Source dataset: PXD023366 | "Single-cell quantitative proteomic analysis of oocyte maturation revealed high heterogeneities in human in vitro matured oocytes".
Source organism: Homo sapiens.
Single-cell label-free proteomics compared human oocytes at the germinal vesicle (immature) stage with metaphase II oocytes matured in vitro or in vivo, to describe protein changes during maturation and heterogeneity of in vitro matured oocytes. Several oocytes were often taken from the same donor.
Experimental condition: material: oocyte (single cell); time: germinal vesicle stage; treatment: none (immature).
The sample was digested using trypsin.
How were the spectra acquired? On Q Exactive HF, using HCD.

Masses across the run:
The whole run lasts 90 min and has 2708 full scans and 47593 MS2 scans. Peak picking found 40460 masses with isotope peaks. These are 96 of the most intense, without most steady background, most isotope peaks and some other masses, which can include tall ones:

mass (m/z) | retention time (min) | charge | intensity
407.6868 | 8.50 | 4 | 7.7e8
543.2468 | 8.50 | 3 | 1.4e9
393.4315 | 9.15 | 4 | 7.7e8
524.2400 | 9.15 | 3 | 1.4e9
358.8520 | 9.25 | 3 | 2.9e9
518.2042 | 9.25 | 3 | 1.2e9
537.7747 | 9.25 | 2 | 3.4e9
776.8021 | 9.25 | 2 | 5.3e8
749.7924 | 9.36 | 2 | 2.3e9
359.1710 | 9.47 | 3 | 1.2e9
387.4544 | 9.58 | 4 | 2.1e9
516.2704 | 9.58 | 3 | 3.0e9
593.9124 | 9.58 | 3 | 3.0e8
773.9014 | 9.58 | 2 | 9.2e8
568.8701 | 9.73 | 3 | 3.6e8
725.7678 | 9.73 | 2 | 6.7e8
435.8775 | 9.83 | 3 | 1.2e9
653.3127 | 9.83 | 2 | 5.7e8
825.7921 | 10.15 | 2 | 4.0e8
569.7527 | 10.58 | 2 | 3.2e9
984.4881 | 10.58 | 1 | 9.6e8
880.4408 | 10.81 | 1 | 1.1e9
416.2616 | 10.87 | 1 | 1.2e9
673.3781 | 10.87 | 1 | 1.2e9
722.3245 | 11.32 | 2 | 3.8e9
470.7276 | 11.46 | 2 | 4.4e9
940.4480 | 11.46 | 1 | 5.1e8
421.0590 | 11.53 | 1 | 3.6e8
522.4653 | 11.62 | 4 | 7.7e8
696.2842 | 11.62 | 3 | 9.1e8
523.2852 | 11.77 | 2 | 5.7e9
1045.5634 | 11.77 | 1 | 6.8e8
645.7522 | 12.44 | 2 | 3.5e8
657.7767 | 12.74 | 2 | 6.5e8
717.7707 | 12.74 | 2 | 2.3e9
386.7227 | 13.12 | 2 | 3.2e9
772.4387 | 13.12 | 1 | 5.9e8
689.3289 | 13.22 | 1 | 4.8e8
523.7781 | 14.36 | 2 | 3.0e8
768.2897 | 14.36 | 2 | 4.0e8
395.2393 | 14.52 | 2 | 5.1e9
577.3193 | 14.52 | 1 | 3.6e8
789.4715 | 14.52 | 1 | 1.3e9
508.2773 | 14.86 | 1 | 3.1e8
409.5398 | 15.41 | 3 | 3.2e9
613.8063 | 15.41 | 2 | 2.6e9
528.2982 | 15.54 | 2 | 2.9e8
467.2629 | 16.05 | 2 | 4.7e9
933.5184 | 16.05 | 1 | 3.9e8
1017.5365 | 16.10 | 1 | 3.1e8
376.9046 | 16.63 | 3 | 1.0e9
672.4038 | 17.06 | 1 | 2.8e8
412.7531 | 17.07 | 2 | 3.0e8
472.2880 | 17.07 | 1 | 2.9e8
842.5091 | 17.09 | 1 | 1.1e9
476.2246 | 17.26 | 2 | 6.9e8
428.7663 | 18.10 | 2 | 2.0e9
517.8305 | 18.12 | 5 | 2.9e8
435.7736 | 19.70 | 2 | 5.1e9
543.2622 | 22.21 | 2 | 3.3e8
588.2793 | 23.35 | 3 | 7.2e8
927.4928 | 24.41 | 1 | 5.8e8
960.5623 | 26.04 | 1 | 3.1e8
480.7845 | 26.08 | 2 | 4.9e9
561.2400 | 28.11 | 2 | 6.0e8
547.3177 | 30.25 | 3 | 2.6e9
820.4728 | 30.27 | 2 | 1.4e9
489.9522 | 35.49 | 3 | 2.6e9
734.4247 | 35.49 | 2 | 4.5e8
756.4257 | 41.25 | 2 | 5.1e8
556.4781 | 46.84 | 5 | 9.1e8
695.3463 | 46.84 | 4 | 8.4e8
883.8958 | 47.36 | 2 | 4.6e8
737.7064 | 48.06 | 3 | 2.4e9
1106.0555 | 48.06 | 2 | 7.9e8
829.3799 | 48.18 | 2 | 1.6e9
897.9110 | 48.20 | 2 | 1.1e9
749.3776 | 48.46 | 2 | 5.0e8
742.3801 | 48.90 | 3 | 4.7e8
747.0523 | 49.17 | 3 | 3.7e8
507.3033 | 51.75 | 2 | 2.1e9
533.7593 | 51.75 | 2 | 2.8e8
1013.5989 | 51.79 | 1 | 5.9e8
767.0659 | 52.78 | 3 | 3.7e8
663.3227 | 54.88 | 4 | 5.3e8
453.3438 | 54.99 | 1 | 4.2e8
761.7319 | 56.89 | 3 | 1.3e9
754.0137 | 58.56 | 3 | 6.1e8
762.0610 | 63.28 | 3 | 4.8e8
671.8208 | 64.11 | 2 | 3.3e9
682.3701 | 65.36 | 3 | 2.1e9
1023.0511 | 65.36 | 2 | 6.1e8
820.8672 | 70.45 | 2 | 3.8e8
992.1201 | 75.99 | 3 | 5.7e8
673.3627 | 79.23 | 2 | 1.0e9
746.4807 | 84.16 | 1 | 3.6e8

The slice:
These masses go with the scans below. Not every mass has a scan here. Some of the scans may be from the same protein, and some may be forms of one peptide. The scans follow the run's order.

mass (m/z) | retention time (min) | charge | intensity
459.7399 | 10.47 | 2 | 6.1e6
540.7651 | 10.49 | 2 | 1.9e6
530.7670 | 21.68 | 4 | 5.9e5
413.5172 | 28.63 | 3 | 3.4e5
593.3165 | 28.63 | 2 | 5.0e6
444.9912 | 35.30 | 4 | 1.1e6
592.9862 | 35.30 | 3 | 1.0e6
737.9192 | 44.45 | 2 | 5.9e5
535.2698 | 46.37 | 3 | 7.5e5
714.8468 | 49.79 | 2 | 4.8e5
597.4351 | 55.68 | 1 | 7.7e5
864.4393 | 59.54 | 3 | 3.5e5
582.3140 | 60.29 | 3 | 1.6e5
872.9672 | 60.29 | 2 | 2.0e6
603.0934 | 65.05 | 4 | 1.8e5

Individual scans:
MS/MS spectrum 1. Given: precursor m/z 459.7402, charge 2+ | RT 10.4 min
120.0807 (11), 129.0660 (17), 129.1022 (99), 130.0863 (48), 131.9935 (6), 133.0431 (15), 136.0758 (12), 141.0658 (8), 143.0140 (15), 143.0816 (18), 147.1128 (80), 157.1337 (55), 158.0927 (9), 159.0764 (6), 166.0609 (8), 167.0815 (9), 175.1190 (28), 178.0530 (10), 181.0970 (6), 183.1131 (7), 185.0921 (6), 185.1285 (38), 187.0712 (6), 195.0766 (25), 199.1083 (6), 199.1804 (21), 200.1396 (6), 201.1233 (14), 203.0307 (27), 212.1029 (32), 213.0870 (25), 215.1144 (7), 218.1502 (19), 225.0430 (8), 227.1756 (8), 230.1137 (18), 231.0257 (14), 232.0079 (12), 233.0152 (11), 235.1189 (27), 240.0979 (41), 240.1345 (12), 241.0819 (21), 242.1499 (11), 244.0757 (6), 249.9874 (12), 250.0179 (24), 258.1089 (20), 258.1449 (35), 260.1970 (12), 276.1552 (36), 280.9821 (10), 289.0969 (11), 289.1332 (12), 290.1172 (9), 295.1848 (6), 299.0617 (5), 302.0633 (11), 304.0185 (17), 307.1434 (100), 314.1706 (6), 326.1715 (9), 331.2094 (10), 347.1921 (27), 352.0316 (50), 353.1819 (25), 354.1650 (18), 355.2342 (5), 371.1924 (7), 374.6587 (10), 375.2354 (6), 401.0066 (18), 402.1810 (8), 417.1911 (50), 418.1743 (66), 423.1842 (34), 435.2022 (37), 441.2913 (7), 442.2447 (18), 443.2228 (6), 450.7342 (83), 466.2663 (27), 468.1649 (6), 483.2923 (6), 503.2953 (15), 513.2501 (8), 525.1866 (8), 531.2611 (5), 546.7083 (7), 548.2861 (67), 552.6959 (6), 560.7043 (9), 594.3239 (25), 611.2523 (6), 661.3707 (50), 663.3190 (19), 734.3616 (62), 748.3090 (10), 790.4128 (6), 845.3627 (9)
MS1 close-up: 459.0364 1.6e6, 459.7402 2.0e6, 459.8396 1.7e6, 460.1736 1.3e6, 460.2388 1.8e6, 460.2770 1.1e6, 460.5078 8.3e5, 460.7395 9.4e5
Annotated peaks: 147.1128: y(1) +K, 307.1434: y(2) +C[Carbamidomethyl], 435.2022: y(3) +Q, 548.2861: y(4) +L, 661.3707: y(5) +L, 790.4128: y(6) +E, 258.1089: b(2) +QE, 371.1924: b(3) +L, 129.1022: y(1)-H2O, 130.0863: y(1)-NH3, 289.1332: y(2)-H2O, 290.1172: y(2)-NH3, 417.1911: y(3)-H2O, 418.1743: y(3)-NH3, 531.2611: y(4)-NH3, 240.0979: b(2)-H2O, 241.0819: b(2)-NH3, 353.1819: b(3)-H2O, 354.1650: b(3)-NH3, 466.2663: b(4)-H2O, 594.3239: b(5)-H2O, 230.1137: a(2), 450.7342: prec-H2O^2+, 355.2342: int. LLQ, 402.1810: int. LQC[Carbamidomethyl], 133.0431: immonium C(cam)
Potential peptides:
- QELLQC[Carbamidomethyl]K - almost certain, 99%
From: NACHT, LRR and PYD domains-containing protein 7 (NLRP7, Q8WX94)

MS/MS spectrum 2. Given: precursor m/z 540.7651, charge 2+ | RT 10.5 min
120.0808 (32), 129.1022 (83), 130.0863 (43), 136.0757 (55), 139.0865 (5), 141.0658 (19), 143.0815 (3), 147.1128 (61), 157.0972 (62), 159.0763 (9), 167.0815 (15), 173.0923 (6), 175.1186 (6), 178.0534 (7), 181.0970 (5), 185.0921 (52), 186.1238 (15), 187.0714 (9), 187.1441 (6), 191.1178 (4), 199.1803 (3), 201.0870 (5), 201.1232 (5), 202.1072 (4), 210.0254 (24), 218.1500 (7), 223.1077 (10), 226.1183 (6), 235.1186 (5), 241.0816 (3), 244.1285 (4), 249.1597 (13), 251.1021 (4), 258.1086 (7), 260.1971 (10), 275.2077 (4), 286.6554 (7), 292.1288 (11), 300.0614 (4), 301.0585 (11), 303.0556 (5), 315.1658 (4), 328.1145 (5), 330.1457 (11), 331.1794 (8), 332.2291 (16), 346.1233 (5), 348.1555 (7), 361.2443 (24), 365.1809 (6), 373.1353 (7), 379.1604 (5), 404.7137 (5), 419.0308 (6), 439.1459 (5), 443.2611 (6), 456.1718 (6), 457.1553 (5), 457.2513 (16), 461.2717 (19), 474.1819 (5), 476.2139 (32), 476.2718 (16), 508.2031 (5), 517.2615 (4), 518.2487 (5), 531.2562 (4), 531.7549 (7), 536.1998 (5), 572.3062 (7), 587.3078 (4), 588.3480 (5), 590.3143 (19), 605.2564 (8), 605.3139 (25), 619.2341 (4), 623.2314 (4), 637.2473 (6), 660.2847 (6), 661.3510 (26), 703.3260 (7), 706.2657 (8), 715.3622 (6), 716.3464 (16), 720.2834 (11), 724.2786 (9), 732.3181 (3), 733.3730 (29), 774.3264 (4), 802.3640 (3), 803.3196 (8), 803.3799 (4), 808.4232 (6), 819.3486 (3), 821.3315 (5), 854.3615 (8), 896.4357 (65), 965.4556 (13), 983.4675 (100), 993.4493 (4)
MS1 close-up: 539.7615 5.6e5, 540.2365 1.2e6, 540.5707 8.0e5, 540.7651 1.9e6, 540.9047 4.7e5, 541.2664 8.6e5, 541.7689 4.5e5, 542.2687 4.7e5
Annotated peaks: 147.1128: y(1) +K, 260.1971: y(2) +I, 361.2443: y(3) +T, 476.2718: y(4) +D, 605.3139: y(5) +E, 733.3730: y(6) +Q, 896.4357: y(7) +Y, 983.4675: y(8) +S, 185.0921: b(2) +PS, 348.1555: b(3) +Y, 476.2139: b(4) +Q, 605.2564: b(5) +E, 720.2834: b(6) +D, 821.3315: b(7) +T, 129.1022: y(1)-H2O, 130.0863: y(1)-NH3, 587.3078: y(5)-H2O, 715.3622: y(6)-H2O, 716.3464: y(6)-NH3, 965.4556: y(8)-H2O, 167.0815: b(2)-H2O, 330.1457: b(3)-H2O, 803.3196: b(7)-H2O, 157.0972: a(2), 531.7549: prec-H2O^2+, 223.1077: int. SY-CO, 251.1021: int. SY, 258.1086: int. QE, 292.1288: int. YQ, 328.1145: int. EDT-H2O, 346.1233: int. EDT, 373.1353: int. QED, 379.1604: int. SYQ, 474.1819: int. QEDT, 508.2031: int. SYQE, 536.1998: int. YQED, 136.0757: immonium Y
Potential peptides:
- PSYQEDTIK - almost certain, 99%
From: KH domain-containing protein 3 (KHDC3L, Q587J8)

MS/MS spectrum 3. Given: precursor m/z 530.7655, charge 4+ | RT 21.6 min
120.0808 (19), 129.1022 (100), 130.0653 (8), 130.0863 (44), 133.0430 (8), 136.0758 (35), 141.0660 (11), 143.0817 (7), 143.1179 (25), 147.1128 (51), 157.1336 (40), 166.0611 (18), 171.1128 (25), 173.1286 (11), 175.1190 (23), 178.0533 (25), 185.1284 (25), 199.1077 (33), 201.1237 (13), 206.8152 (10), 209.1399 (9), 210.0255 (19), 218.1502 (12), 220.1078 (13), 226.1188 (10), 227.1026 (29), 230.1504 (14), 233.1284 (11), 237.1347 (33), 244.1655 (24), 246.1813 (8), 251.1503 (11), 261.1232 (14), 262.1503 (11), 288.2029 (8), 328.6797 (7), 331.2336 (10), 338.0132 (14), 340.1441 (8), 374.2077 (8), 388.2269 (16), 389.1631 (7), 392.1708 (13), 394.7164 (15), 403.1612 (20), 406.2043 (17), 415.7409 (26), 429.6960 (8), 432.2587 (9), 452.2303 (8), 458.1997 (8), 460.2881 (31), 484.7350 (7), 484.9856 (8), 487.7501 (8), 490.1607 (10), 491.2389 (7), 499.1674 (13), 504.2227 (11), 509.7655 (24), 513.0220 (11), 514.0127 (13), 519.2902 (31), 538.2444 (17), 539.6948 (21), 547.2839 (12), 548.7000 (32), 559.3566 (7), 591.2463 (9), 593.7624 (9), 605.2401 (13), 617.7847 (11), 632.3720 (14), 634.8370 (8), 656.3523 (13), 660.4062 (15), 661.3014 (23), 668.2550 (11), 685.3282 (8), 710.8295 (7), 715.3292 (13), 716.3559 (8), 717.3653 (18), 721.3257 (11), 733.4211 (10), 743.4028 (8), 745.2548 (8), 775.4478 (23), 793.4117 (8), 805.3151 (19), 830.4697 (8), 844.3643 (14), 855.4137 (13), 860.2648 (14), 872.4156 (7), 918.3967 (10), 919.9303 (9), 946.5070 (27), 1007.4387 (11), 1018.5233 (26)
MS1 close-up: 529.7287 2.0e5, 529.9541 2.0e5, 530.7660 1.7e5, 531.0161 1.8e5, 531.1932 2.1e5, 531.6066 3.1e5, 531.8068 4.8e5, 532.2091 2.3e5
Annotated peaks: 147.1128: y(1) +K, 246.1813: y(2) +V, 432.2587: y(3) +W, 519.2902: y(4) +S, 656.3523: y(5) +H, 328.6797: y(5)^2+, 793.4117: y(6) +H, 1018.5233: y(8) +PQ, 509.7655: y(8)^2+, 634.8370: y(10)^2+ +HL, 855.4137: y(13)^2+ +YYD, 919.9303: y(14)^2+ +E, 484.7350: y(15)^4+ +P, 185.1284: b(2) +IA, 129.1022: y(1)-H2O, 130.0863: y(1)-NH3, 452.2303: y(7)-H2O^2+, 157.1336: a(2), 668.2550: int. PEYYD, 805.3151: int. PEYYDH, 136.0758: immonium Y, 484.9856: y(15)^4+ M+1
Potential peptides:
- IAPEYYDHLPQHHSWVK - almost certain, 99%
From: Sphingolipid delta(4)-desaturase/C4-monooxygenase DES2 (DEGS2, Q6QHC5)

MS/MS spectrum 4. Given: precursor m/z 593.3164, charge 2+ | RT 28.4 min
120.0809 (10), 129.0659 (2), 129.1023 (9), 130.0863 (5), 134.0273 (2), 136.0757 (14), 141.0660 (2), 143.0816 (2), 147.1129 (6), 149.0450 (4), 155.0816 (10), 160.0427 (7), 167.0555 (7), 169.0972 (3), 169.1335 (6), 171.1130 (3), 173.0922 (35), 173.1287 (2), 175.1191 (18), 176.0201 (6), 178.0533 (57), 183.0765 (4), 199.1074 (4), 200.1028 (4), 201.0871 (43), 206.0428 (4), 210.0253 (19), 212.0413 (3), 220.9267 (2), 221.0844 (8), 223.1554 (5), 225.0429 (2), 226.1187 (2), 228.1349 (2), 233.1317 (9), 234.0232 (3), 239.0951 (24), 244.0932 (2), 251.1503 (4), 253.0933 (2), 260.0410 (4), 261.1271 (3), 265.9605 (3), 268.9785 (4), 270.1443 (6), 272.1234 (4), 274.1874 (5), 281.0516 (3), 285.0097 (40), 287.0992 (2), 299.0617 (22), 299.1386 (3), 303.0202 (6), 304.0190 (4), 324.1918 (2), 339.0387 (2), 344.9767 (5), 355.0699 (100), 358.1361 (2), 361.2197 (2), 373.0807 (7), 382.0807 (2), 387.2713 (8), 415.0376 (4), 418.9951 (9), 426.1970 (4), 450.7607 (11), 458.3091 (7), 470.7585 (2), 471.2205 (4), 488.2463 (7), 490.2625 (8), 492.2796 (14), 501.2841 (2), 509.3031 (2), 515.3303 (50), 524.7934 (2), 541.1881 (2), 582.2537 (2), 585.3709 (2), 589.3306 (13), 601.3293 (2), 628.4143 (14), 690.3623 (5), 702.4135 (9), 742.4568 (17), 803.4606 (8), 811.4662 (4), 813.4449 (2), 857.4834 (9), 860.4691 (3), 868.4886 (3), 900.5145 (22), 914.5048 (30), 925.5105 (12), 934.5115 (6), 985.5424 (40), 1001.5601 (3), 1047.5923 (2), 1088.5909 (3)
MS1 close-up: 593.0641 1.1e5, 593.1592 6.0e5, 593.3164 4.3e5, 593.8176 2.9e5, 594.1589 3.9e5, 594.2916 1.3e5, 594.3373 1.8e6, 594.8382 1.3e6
Annotated peaks: 175.1191: y(1) +R, 274.1874: y(2) +V, 387.2713: y(3) +L, 458.3091: y(4) +A, 515.3303: y(5) +G, 628.4143: y(6) +L, 742.4568: y(7) +N, 857.4834: y(8) +D, 914.5048: y(9) +G, 985.5424: y(10) +A, 201.0871: b(2) +AE, 272.1234: b(3) +A, 183.0765: b(2)-H2O, 541.1881: b(6)-NH3, 173.0922: a(2), 244.0932: int. AGD, 287.0992: int. GDN, 358.1361: int. AGDN
Potential peptides:
- AEAGDNLGALVR - almost certain, 99%
From: Elongation factor Tu, mitochondrial (TUFM, P49411)

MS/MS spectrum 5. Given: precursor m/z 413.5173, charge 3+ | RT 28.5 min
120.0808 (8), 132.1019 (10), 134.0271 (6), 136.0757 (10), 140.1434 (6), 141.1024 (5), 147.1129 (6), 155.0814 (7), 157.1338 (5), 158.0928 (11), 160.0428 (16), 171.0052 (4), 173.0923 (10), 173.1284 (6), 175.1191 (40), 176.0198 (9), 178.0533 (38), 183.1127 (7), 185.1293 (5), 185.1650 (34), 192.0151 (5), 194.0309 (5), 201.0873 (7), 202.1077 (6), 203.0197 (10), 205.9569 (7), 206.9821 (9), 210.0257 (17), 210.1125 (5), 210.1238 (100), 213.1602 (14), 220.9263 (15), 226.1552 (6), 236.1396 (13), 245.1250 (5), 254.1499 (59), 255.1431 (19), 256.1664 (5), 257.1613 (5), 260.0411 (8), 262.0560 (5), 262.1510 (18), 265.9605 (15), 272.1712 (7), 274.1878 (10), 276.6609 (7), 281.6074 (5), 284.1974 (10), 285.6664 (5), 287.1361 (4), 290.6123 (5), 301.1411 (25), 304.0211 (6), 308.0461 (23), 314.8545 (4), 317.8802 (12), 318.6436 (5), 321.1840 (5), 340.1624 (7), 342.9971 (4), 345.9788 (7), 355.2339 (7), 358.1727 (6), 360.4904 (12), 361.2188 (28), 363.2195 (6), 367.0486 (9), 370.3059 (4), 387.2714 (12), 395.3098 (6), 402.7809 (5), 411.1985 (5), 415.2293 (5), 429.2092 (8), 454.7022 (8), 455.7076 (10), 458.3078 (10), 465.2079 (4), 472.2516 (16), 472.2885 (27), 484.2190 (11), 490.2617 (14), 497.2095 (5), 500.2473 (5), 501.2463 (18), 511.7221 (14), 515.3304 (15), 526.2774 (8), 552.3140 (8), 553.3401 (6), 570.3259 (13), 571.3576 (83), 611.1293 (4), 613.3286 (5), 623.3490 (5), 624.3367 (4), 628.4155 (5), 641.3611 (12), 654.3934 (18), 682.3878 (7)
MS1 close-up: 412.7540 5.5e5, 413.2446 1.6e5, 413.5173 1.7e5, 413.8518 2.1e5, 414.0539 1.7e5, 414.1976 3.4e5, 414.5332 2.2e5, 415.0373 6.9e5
Annotated peaks: 175.1191: y(1) +R, 274.1878: y(2) +V, 387.2714: y(3) +L, 458.3078: y(4) +A, 515.3304: y(5) +G, 628.4155: y(6) +L, 201.0873: b(2) +AE, 611.1293: b(6), 158.0928: y(1)-NH3, 257.1613: y(2)-NH3, 363.2195: y(7)-NH3^2+, 173.0923: a(2)
Potential peptides:
- AEAGDNLGALVR + an iron(III) ion in place of three protons (+52.911 Da) (site open) - about even, 40%
From: Elongation factor Tu, mitochondrial (TUFM, P49411), if the peptide is right

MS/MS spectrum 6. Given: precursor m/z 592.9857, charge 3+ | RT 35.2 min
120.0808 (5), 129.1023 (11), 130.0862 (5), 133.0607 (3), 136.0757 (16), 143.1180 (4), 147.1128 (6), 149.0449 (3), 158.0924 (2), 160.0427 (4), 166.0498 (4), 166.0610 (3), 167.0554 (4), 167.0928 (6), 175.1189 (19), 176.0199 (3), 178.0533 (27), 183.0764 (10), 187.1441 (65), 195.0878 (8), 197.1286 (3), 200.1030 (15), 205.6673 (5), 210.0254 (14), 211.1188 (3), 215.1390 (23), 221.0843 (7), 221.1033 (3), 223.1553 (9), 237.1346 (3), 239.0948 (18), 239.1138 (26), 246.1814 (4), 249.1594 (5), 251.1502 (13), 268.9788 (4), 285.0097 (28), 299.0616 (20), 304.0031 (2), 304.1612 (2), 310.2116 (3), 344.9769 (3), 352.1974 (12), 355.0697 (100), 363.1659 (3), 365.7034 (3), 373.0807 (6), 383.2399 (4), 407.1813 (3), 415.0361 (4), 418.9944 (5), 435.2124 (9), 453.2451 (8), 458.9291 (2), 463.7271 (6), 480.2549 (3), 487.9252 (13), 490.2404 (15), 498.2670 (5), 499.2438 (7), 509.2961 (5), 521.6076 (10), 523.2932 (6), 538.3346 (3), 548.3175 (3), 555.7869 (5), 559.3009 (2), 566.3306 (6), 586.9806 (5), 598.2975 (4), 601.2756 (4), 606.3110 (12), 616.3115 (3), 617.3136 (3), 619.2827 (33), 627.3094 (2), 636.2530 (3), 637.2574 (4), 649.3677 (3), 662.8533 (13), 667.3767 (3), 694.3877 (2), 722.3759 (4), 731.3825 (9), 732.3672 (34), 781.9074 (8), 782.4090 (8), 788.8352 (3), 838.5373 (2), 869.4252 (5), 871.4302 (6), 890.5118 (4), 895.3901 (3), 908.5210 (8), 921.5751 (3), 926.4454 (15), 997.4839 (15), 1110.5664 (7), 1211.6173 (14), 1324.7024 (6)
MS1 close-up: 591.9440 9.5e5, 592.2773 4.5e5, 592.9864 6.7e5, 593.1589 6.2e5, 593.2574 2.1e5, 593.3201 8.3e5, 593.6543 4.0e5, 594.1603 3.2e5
Annotated peaks: 175.1189: y(1) +R, 304.1612: y(2) +E, 490.2404: y(3) +W, 619.2827: y(4) +E, 732.3672: y(5) +I, 869.4252: y(6) +H, 435.2124: y(6)^2+, 926.4454: y(7) +G, 463.7271: y(7)^2+, 997.4839: y(8) +A, 499.2438: y(8)^2+, 1110.5664: y(9) +L, 555.7869: y(9)^2+, 1211.6173: y(10) +T, 606.3110: y(10)^2+, 1324.7024: y(11) +L, 662.8533: y(11)^2+, 731.3825: y(12)^2+ +H, 487.9252: y(12)^3+, 781.9074: y(13)^2+ +T, 521.6076: y(13)^3+, 559.3009: y(14)^3+ +L, 215.1390: b(2) +TL, 453.2451: b(4) +TH, 566.3306: b(5) +L, 667.3767: b(6) +T, 908.5210: b(9) +LAG, 523.2932: b(10)^2+ +H, 158.0924: y(1)-NH3, 601.2756: y(4)-H2O, 722.3759: y(12)-H2O^2+, 197.1286: b(2)-H2O, 548.3175: b(5)-H2O, 649.3677: b(6)-H2O, 890.5118: b(9)-H2O, 187.1441: a(2), 538.3346: a(5), 586.9806: prec-H2O^3+, 167.0928: int. GH-CO, 195.0878: int. GH, 211.1188: int. TH-CO, 221.1033: int. TH-H2O, 223.1553: int. HL-CO, 239.1138: int. TH, 251.1502: int. HL, 352.1974: int. LTH, 782.4090: y(13)^2+ M+1
Potential peptides:
- TLTHLTLAGHIEWER - almost certain, 99%
From: NACHT, LRR and PYD domains-containing protein 7 (NLRP7, Q8WX94)

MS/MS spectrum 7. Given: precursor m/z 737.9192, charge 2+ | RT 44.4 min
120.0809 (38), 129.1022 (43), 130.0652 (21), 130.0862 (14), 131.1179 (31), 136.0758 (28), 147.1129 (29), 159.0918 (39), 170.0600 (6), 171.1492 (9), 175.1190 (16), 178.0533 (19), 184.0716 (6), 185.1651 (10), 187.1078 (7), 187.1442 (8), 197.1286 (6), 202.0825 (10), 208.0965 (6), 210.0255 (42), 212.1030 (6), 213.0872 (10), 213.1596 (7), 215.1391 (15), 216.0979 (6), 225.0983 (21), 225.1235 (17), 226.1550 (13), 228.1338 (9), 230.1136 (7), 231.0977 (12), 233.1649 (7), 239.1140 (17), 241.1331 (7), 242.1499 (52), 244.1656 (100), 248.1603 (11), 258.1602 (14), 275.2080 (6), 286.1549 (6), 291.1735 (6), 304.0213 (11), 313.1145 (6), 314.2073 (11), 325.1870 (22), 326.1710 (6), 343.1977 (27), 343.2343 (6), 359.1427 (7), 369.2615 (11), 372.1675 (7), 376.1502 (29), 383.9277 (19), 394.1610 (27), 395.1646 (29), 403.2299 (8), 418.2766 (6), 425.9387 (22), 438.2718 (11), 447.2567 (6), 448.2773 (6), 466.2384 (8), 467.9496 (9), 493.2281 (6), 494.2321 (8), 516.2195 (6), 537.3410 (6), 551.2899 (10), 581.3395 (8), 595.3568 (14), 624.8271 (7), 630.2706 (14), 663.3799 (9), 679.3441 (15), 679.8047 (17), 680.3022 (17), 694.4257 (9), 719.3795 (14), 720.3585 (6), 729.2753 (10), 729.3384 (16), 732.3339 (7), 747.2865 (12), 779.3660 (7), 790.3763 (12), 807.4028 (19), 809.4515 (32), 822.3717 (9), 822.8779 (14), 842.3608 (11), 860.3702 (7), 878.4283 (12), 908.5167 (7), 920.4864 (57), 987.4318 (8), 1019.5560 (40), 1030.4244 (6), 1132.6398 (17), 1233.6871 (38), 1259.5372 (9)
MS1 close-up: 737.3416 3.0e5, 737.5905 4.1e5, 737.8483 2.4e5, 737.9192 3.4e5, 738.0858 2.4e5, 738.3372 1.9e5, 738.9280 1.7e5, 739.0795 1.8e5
Annotated peaks: 147.1129: y(1) +K, 248.1603: y(2) +T, 448.2773: y(4) +SI, 551.2899: y(5) +C, 679.3441: y(6) +Q, 807.4028: y(7) +Q, 920.4864: y(8) +L, 1019.5560: y(9) +V, 1132.6398: y(10) +L, 1233.6871: y(11) +T, 242.1499: b(2) +LQ, 343.1977: b(3) +T, 129.1022: y(1)-H2O, 130.0862: y(1)-NH3, 343.2343: y(3)-H2O, 790.3763: y(7)-NH3, 225.1235: b(2)-NH3, 325.1870: b(3)-H2O, 326.1710: b(3)-NH3, 438.2718: b(4)-H2O, 537.3410: b(5)-H2O, 314.2073: int. TLV
Potential peptides:
- LQTLVLQQCSITK - almost certain, 99%
From: NACHT, LRR and PYD domains-containing protein 7 (NLRP7, Q8WX94)

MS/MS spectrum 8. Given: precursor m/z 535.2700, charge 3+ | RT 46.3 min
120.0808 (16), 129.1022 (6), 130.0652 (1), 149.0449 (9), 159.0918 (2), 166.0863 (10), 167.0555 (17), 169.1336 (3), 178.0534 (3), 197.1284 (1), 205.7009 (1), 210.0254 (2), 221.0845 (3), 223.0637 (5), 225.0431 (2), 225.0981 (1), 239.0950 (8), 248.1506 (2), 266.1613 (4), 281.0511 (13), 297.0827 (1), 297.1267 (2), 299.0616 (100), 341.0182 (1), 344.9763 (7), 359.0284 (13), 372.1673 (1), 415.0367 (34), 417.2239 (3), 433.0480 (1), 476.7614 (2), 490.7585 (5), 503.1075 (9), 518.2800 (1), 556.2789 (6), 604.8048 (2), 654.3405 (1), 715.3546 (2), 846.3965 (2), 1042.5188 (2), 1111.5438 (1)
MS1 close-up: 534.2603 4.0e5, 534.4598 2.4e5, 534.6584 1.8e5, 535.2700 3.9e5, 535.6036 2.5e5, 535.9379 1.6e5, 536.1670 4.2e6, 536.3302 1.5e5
Annotated peaks: 166.0863: y(1) +F, 297.1267: y(2) +M, 266.1613: b(2) +HK, 417.2239: b(7)^2+, 490.7585: b(8)^2+ +F, 1111.5438: b(9) +M, 556.2789: b(9)^2+, 604.8048: b(10)^2+ +P, 654.3405: b(11)^2+ +V, 248.1506: b(2)-H2O, 120.0808: immonium F
Potential peptides:
- HKPFVSHFMPVMF - highly likely, 95%
From: Elongation factor Tu, mitochondrial (TUFM, P49411)

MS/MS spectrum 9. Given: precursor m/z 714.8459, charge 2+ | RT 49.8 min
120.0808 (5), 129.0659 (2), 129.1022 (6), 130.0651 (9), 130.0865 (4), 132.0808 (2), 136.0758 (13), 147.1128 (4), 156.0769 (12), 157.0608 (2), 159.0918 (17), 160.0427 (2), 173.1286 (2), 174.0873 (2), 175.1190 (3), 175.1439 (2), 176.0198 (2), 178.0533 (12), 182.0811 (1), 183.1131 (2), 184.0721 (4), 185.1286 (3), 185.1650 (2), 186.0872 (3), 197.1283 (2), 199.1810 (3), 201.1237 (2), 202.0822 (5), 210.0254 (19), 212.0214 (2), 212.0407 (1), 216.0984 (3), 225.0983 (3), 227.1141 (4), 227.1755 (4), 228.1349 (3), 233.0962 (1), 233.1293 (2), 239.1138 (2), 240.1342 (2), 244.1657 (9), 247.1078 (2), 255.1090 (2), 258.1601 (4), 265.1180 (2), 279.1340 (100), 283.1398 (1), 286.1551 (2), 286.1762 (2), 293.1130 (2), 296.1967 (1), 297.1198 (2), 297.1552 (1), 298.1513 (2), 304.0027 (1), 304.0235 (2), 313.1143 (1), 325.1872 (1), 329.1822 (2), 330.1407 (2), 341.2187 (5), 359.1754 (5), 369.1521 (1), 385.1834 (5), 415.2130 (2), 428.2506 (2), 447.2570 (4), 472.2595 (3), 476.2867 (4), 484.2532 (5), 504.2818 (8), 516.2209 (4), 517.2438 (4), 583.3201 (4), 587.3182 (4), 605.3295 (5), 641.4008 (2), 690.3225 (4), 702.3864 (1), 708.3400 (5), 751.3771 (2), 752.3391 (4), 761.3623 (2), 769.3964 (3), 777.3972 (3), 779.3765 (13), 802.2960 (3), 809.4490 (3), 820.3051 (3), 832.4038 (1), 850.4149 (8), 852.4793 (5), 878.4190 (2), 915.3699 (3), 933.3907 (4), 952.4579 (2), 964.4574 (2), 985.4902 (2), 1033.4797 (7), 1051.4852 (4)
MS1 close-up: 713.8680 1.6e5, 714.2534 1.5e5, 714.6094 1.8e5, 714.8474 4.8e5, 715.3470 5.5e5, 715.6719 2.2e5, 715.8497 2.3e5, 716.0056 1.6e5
Annotated peaks: nothing assigned
Potential peptides: unknown

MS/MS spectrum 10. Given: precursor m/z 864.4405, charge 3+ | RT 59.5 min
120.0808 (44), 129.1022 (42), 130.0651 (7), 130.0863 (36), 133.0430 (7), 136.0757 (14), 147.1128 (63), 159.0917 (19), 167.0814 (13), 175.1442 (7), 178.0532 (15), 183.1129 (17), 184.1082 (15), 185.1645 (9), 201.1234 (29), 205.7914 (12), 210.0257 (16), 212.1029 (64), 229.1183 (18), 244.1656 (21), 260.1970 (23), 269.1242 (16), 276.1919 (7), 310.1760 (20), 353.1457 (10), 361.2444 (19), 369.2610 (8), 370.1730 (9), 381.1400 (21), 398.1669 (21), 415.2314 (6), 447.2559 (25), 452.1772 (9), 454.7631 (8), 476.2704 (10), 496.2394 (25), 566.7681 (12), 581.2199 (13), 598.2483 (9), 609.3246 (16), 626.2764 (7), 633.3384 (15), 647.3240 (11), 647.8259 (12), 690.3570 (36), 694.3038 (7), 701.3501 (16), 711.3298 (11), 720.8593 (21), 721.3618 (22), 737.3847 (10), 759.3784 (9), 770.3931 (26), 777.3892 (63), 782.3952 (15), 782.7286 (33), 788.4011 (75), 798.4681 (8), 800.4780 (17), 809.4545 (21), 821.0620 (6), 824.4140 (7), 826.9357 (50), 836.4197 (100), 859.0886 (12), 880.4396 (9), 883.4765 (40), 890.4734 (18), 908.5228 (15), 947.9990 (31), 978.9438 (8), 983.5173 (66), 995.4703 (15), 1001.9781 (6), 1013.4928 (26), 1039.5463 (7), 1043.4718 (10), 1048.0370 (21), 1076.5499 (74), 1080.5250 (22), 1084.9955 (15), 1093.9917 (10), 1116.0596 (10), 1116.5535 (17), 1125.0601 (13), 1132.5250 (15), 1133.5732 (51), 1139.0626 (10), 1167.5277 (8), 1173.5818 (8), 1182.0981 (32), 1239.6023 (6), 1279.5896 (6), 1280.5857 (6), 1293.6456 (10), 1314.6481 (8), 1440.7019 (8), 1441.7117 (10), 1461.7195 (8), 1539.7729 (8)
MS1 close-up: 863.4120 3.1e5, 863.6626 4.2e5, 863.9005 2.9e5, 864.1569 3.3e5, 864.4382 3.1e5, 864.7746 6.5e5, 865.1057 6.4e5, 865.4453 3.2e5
Relative to scan 2, the neutral mass is about 1510.78 Da heavier. The peaks in common include that scan's y(1), y(2), y(3) and y(4).
Annotated peaks: 147.1128: y(1) +K, 260.1970: y(2) +I, 361.2444: y(3) +T, 476.2704: y(4) +D, 1080.5250: y(9), 1293.6456: y(11) +GR, 647.3240: y(11)^2+, 1440.7019: y(12) +F, 720.8593: y(12)^2+, 1539.7729: y(13) +V, 770.3931: y(13)^2+, 826.9357: y(14)^2+ +L, 883.4765: y(15)^2+ +I, 947.9990: y(16)^2+ +E, 983.5173: y(17)^2+ +A, 1048.0370: y(18)^2+ +E, 1076.5499: y(19)^2+ +G, 1133.5732: y(20)^2+ +N, 1182.0981: y(21)^2+ +P, 788.4011: y(21)^3+, 1239.6023: y(22)^2+ +D, 229.1183: b(2) +LD, 626.2764: b(6), 129.1022: y(1)-H2O, 130.0863: y(1)-NH3, 1125.0601: y(20)-NH3^2+, 1173.5818: y(21)-NH3^2+, 201.1234: a(2), 269.1242: int. PNG, 398.1669: int. PNGE, 598.2483: int. PNGEAE, 120.0808: immonium F, 136.0757: immonium Y, 647.8259: y(11)^2+ M+1, 721.3618: y(12)^2+ M+1, 1441.7117: y(12) M+1
Potential peptides:
- LDPNGEAEILVFGRPSYQEDTIK - almost certain, 99%
From: KH domain-containing protein 3 (KHDC3L, Q587J8)

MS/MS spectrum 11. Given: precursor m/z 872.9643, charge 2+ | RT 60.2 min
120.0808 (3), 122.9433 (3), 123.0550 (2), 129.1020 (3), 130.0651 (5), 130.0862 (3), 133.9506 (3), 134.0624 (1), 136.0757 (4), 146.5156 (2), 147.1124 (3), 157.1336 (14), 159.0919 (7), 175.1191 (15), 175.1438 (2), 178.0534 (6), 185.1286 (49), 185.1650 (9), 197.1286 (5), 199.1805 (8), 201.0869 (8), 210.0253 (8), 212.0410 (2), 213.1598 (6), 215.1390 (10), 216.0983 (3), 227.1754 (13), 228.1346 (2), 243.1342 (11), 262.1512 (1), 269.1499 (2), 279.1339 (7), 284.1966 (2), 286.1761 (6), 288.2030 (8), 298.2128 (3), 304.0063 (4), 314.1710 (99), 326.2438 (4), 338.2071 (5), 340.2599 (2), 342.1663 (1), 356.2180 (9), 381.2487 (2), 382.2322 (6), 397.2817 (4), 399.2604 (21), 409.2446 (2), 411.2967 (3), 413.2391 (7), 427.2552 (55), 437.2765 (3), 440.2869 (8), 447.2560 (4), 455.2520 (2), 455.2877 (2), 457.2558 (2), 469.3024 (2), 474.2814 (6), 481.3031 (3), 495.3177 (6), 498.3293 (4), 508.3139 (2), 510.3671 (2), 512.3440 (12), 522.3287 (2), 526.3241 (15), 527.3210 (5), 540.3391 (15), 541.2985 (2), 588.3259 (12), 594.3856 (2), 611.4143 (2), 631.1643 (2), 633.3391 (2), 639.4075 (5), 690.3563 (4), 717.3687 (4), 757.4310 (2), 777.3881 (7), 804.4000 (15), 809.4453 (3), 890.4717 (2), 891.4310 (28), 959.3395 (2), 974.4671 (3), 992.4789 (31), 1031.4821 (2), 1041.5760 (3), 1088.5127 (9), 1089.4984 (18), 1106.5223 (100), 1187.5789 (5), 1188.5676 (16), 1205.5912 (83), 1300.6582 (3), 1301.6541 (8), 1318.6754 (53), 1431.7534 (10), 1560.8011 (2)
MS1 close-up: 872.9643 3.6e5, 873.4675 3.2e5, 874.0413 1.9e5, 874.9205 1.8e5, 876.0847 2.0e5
Annotated peaks: 175.1191: y(1) +R, 288.2030: y(2) +I, 474.2814: y(3) +W, 588.3259: y(4) +N, 717.3687: y(5) +E, 804.4000: y(6) +S, 891.4310: y(7) +S, 992.4789: y(8) +T, 1106.5223: y(9) +N, 1205.5912: y(10) +V, 1318.6754: y(11) +L, 1431.7534: y(12) +I, 1560.8011: y(13) +E, 185.1286: b(2) +LA, 314.1710: b(3) +E, 427.2552: b(4) +I, 540.3391: b(5) +L, 639.4075: b(6) +V, 457.2558: y(3)-NH3, 974.4671: y(8)-H2O, 1088.5127: y(9)-H2O, 1089.4984: y(9)-NH3, 1187.5789: y(10)-H2O, 1188.5676: y(10)-NH3, 1300.6582: y(11)-H2O, 1301.6541: y(11)-NH3, 409.2446: b(4)-H2O, 522.3287: b(5)-H2O, 157.1336: a(2), 286.1761: a(3), 399.2604: a(4), 512.3440: a(5), 611.4143: a(6), 185.1650: int. LV-CO, 199.1805: int. IL-CO, 201.0869: int. AE, 213.1598: int. LV, 215.1390: int. EI-CO, 216.0983: int. NT, 227.1754: int. IL, 243.1342: int. EI, 326.2438: int. ILV, 338.2071: int. EIL-H2O, 356.2180: int. EIL, 440.2869: int. ILVN, 455.2877: int. EILV, 159.0919: immonium W
Potential peptides:
- LAEILVNTSSENWIR - almost certain, 99%
From: NACHT, LRR and PYD domains-containing protein 7 (NLRP7, Q8WX94)

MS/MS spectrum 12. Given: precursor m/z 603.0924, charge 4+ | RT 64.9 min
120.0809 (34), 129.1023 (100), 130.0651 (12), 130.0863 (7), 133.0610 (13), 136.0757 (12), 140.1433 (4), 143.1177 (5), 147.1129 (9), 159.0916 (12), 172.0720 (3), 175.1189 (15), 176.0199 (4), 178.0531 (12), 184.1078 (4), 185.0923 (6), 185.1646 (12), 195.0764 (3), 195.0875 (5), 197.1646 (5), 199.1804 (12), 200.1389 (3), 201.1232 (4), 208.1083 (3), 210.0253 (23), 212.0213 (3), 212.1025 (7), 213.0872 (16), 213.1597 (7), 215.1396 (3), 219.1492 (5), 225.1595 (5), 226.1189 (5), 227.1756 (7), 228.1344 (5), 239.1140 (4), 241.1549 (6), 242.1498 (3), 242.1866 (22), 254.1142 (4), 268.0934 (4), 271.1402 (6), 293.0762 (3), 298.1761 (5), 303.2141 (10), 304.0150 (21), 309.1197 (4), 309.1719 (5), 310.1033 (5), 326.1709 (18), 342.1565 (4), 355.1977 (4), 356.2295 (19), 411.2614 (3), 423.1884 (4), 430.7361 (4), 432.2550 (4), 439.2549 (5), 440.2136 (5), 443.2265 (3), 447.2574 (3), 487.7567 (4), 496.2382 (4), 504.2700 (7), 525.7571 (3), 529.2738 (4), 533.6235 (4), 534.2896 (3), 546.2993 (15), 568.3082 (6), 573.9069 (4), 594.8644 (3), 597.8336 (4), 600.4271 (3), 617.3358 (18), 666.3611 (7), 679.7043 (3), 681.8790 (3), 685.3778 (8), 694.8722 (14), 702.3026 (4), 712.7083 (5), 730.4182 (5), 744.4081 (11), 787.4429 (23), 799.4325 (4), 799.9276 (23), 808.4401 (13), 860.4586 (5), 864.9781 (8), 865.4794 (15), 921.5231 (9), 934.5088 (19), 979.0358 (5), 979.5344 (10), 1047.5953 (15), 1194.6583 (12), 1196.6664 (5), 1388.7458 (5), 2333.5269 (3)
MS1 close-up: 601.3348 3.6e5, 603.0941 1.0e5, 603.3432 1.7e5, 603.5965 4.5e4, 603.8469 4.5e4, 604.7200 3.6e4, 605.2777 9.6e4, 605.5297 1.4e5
Annotated peaks: 175.1189: y(1) +R, 303.2141: y(2) +K, 432.2550: y(3) +E, 546.2993: y(4) +N, 617.3358: y(5) +A, 309.1719: y(5)^2+, 730.4182: y(6) +L, 787.4429: y(7) +G, 934.5088: y(8) +F, 1047.5953: y(9) +L, 1194.6583: y(10) +F, 597.8336: y(10)^2+, 666.3611: y(11)^2+ +H, 1388.7458: y(12) +G, 694.8722: y(12)^2+, 744.4081: y(13)^2+ +V, 808.4401: y(14)^2+ +Q, 864.9781: y(15)^2+ +I, 921.5231: y(16)^2+ +L, 979.0358: y(17)^2+ +D, 685.3778: y(18)^3+ +P, 242.1866: b(2) +LK, 356.2295: b(3) +N, 568.3082: b(5) +PD, 681.8790: b(12)^2+, 529.2738: y(4)-NH3, 799.4325: y(14)-H2O^2+, 799.9276: y(14)-NH3^2+, 225.1595: b(2)-NH3, 242.1498: int. GLA, 326.1709: int. PDL, 342.1565: int. GHF, 439.2549: int. PDLI, 440.2136: int. NPDL, 443.2265: int. ANEK, 120.0809: immonium F, 865.4794: y(15)^2+ M+1, 979.5344: y(17)^2+ M+1
Potential peptides:
- LKNPDLIQVGHFLFGLANEKR - almost certain, 99%
From: NACHT, LRR and PYD domains-containing protein 7 (NLRP7, Q8WX94)

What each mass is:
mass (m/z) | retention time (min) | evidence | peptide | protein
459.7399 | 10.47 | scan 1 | QELLQC[Carbamidomethyl]K | NLRP7
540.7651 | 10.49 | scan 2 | PSYQEDTIK | KHDC3L
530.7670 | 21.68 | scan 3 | IAPEYYDHLPQHHSWVK | DEGS2
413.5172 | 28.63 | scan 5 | AEAGDNLGALVR plus an iron(III) ion in place of three protons (+52.911 Da), site not determined (only a guess) | TUFM, if the peptide is right
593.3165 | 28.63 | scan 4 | AEAGDNLGALVR | TUFM
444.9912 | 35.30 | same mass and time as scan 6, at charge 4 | TLTHLTLAGHIEWER | NLRP7
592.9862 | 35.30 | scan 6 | TLTHLTLAGHIEWER | NLRP7
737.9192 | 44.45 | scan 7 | LQTLVLQQCSITK | NLRP7
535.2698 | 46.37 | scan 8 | HKPFVSHFMPVMF | TUFM
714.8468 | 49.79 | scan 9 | unknown | -
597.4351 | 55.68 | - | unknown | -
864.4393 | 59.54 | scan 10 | LDPNGEAEILVFGRPSYQEDTIK | KHDC3L
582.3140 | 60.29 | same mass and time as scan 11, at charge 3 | LAEILVNTSSENWIR | NLRP7
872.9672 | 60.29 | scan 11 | LAEILVNTSSENWIR | NLRP7
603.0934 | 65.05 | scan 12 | LKNPDLIQVGHFLFGLANEKR | NLRP7

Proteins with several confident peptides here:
- Scans 1, 6, 7, 11 and 12: 5 peptides of NACHT, LRR and PYD domains-containing protein 7 (NLRP7, Q8WX94). These scans cover residues 54-68, 510-530, 548-554, 732-746 and 877-889 of its 980 residues.
- Scans 2 and 10: 2 peptides of KH domain-containing protein 3 (KHDC3L, Q587J8). These scans cover residues 79-101 of its 217 residues.
- Scans 4 and 8: 2 peptides of Elongation factor Tu, mitochondrial (TUFM, P49411). These scans cover residues 319-330 and 370-382 of its 455 residues. Scan 5 may belong here too.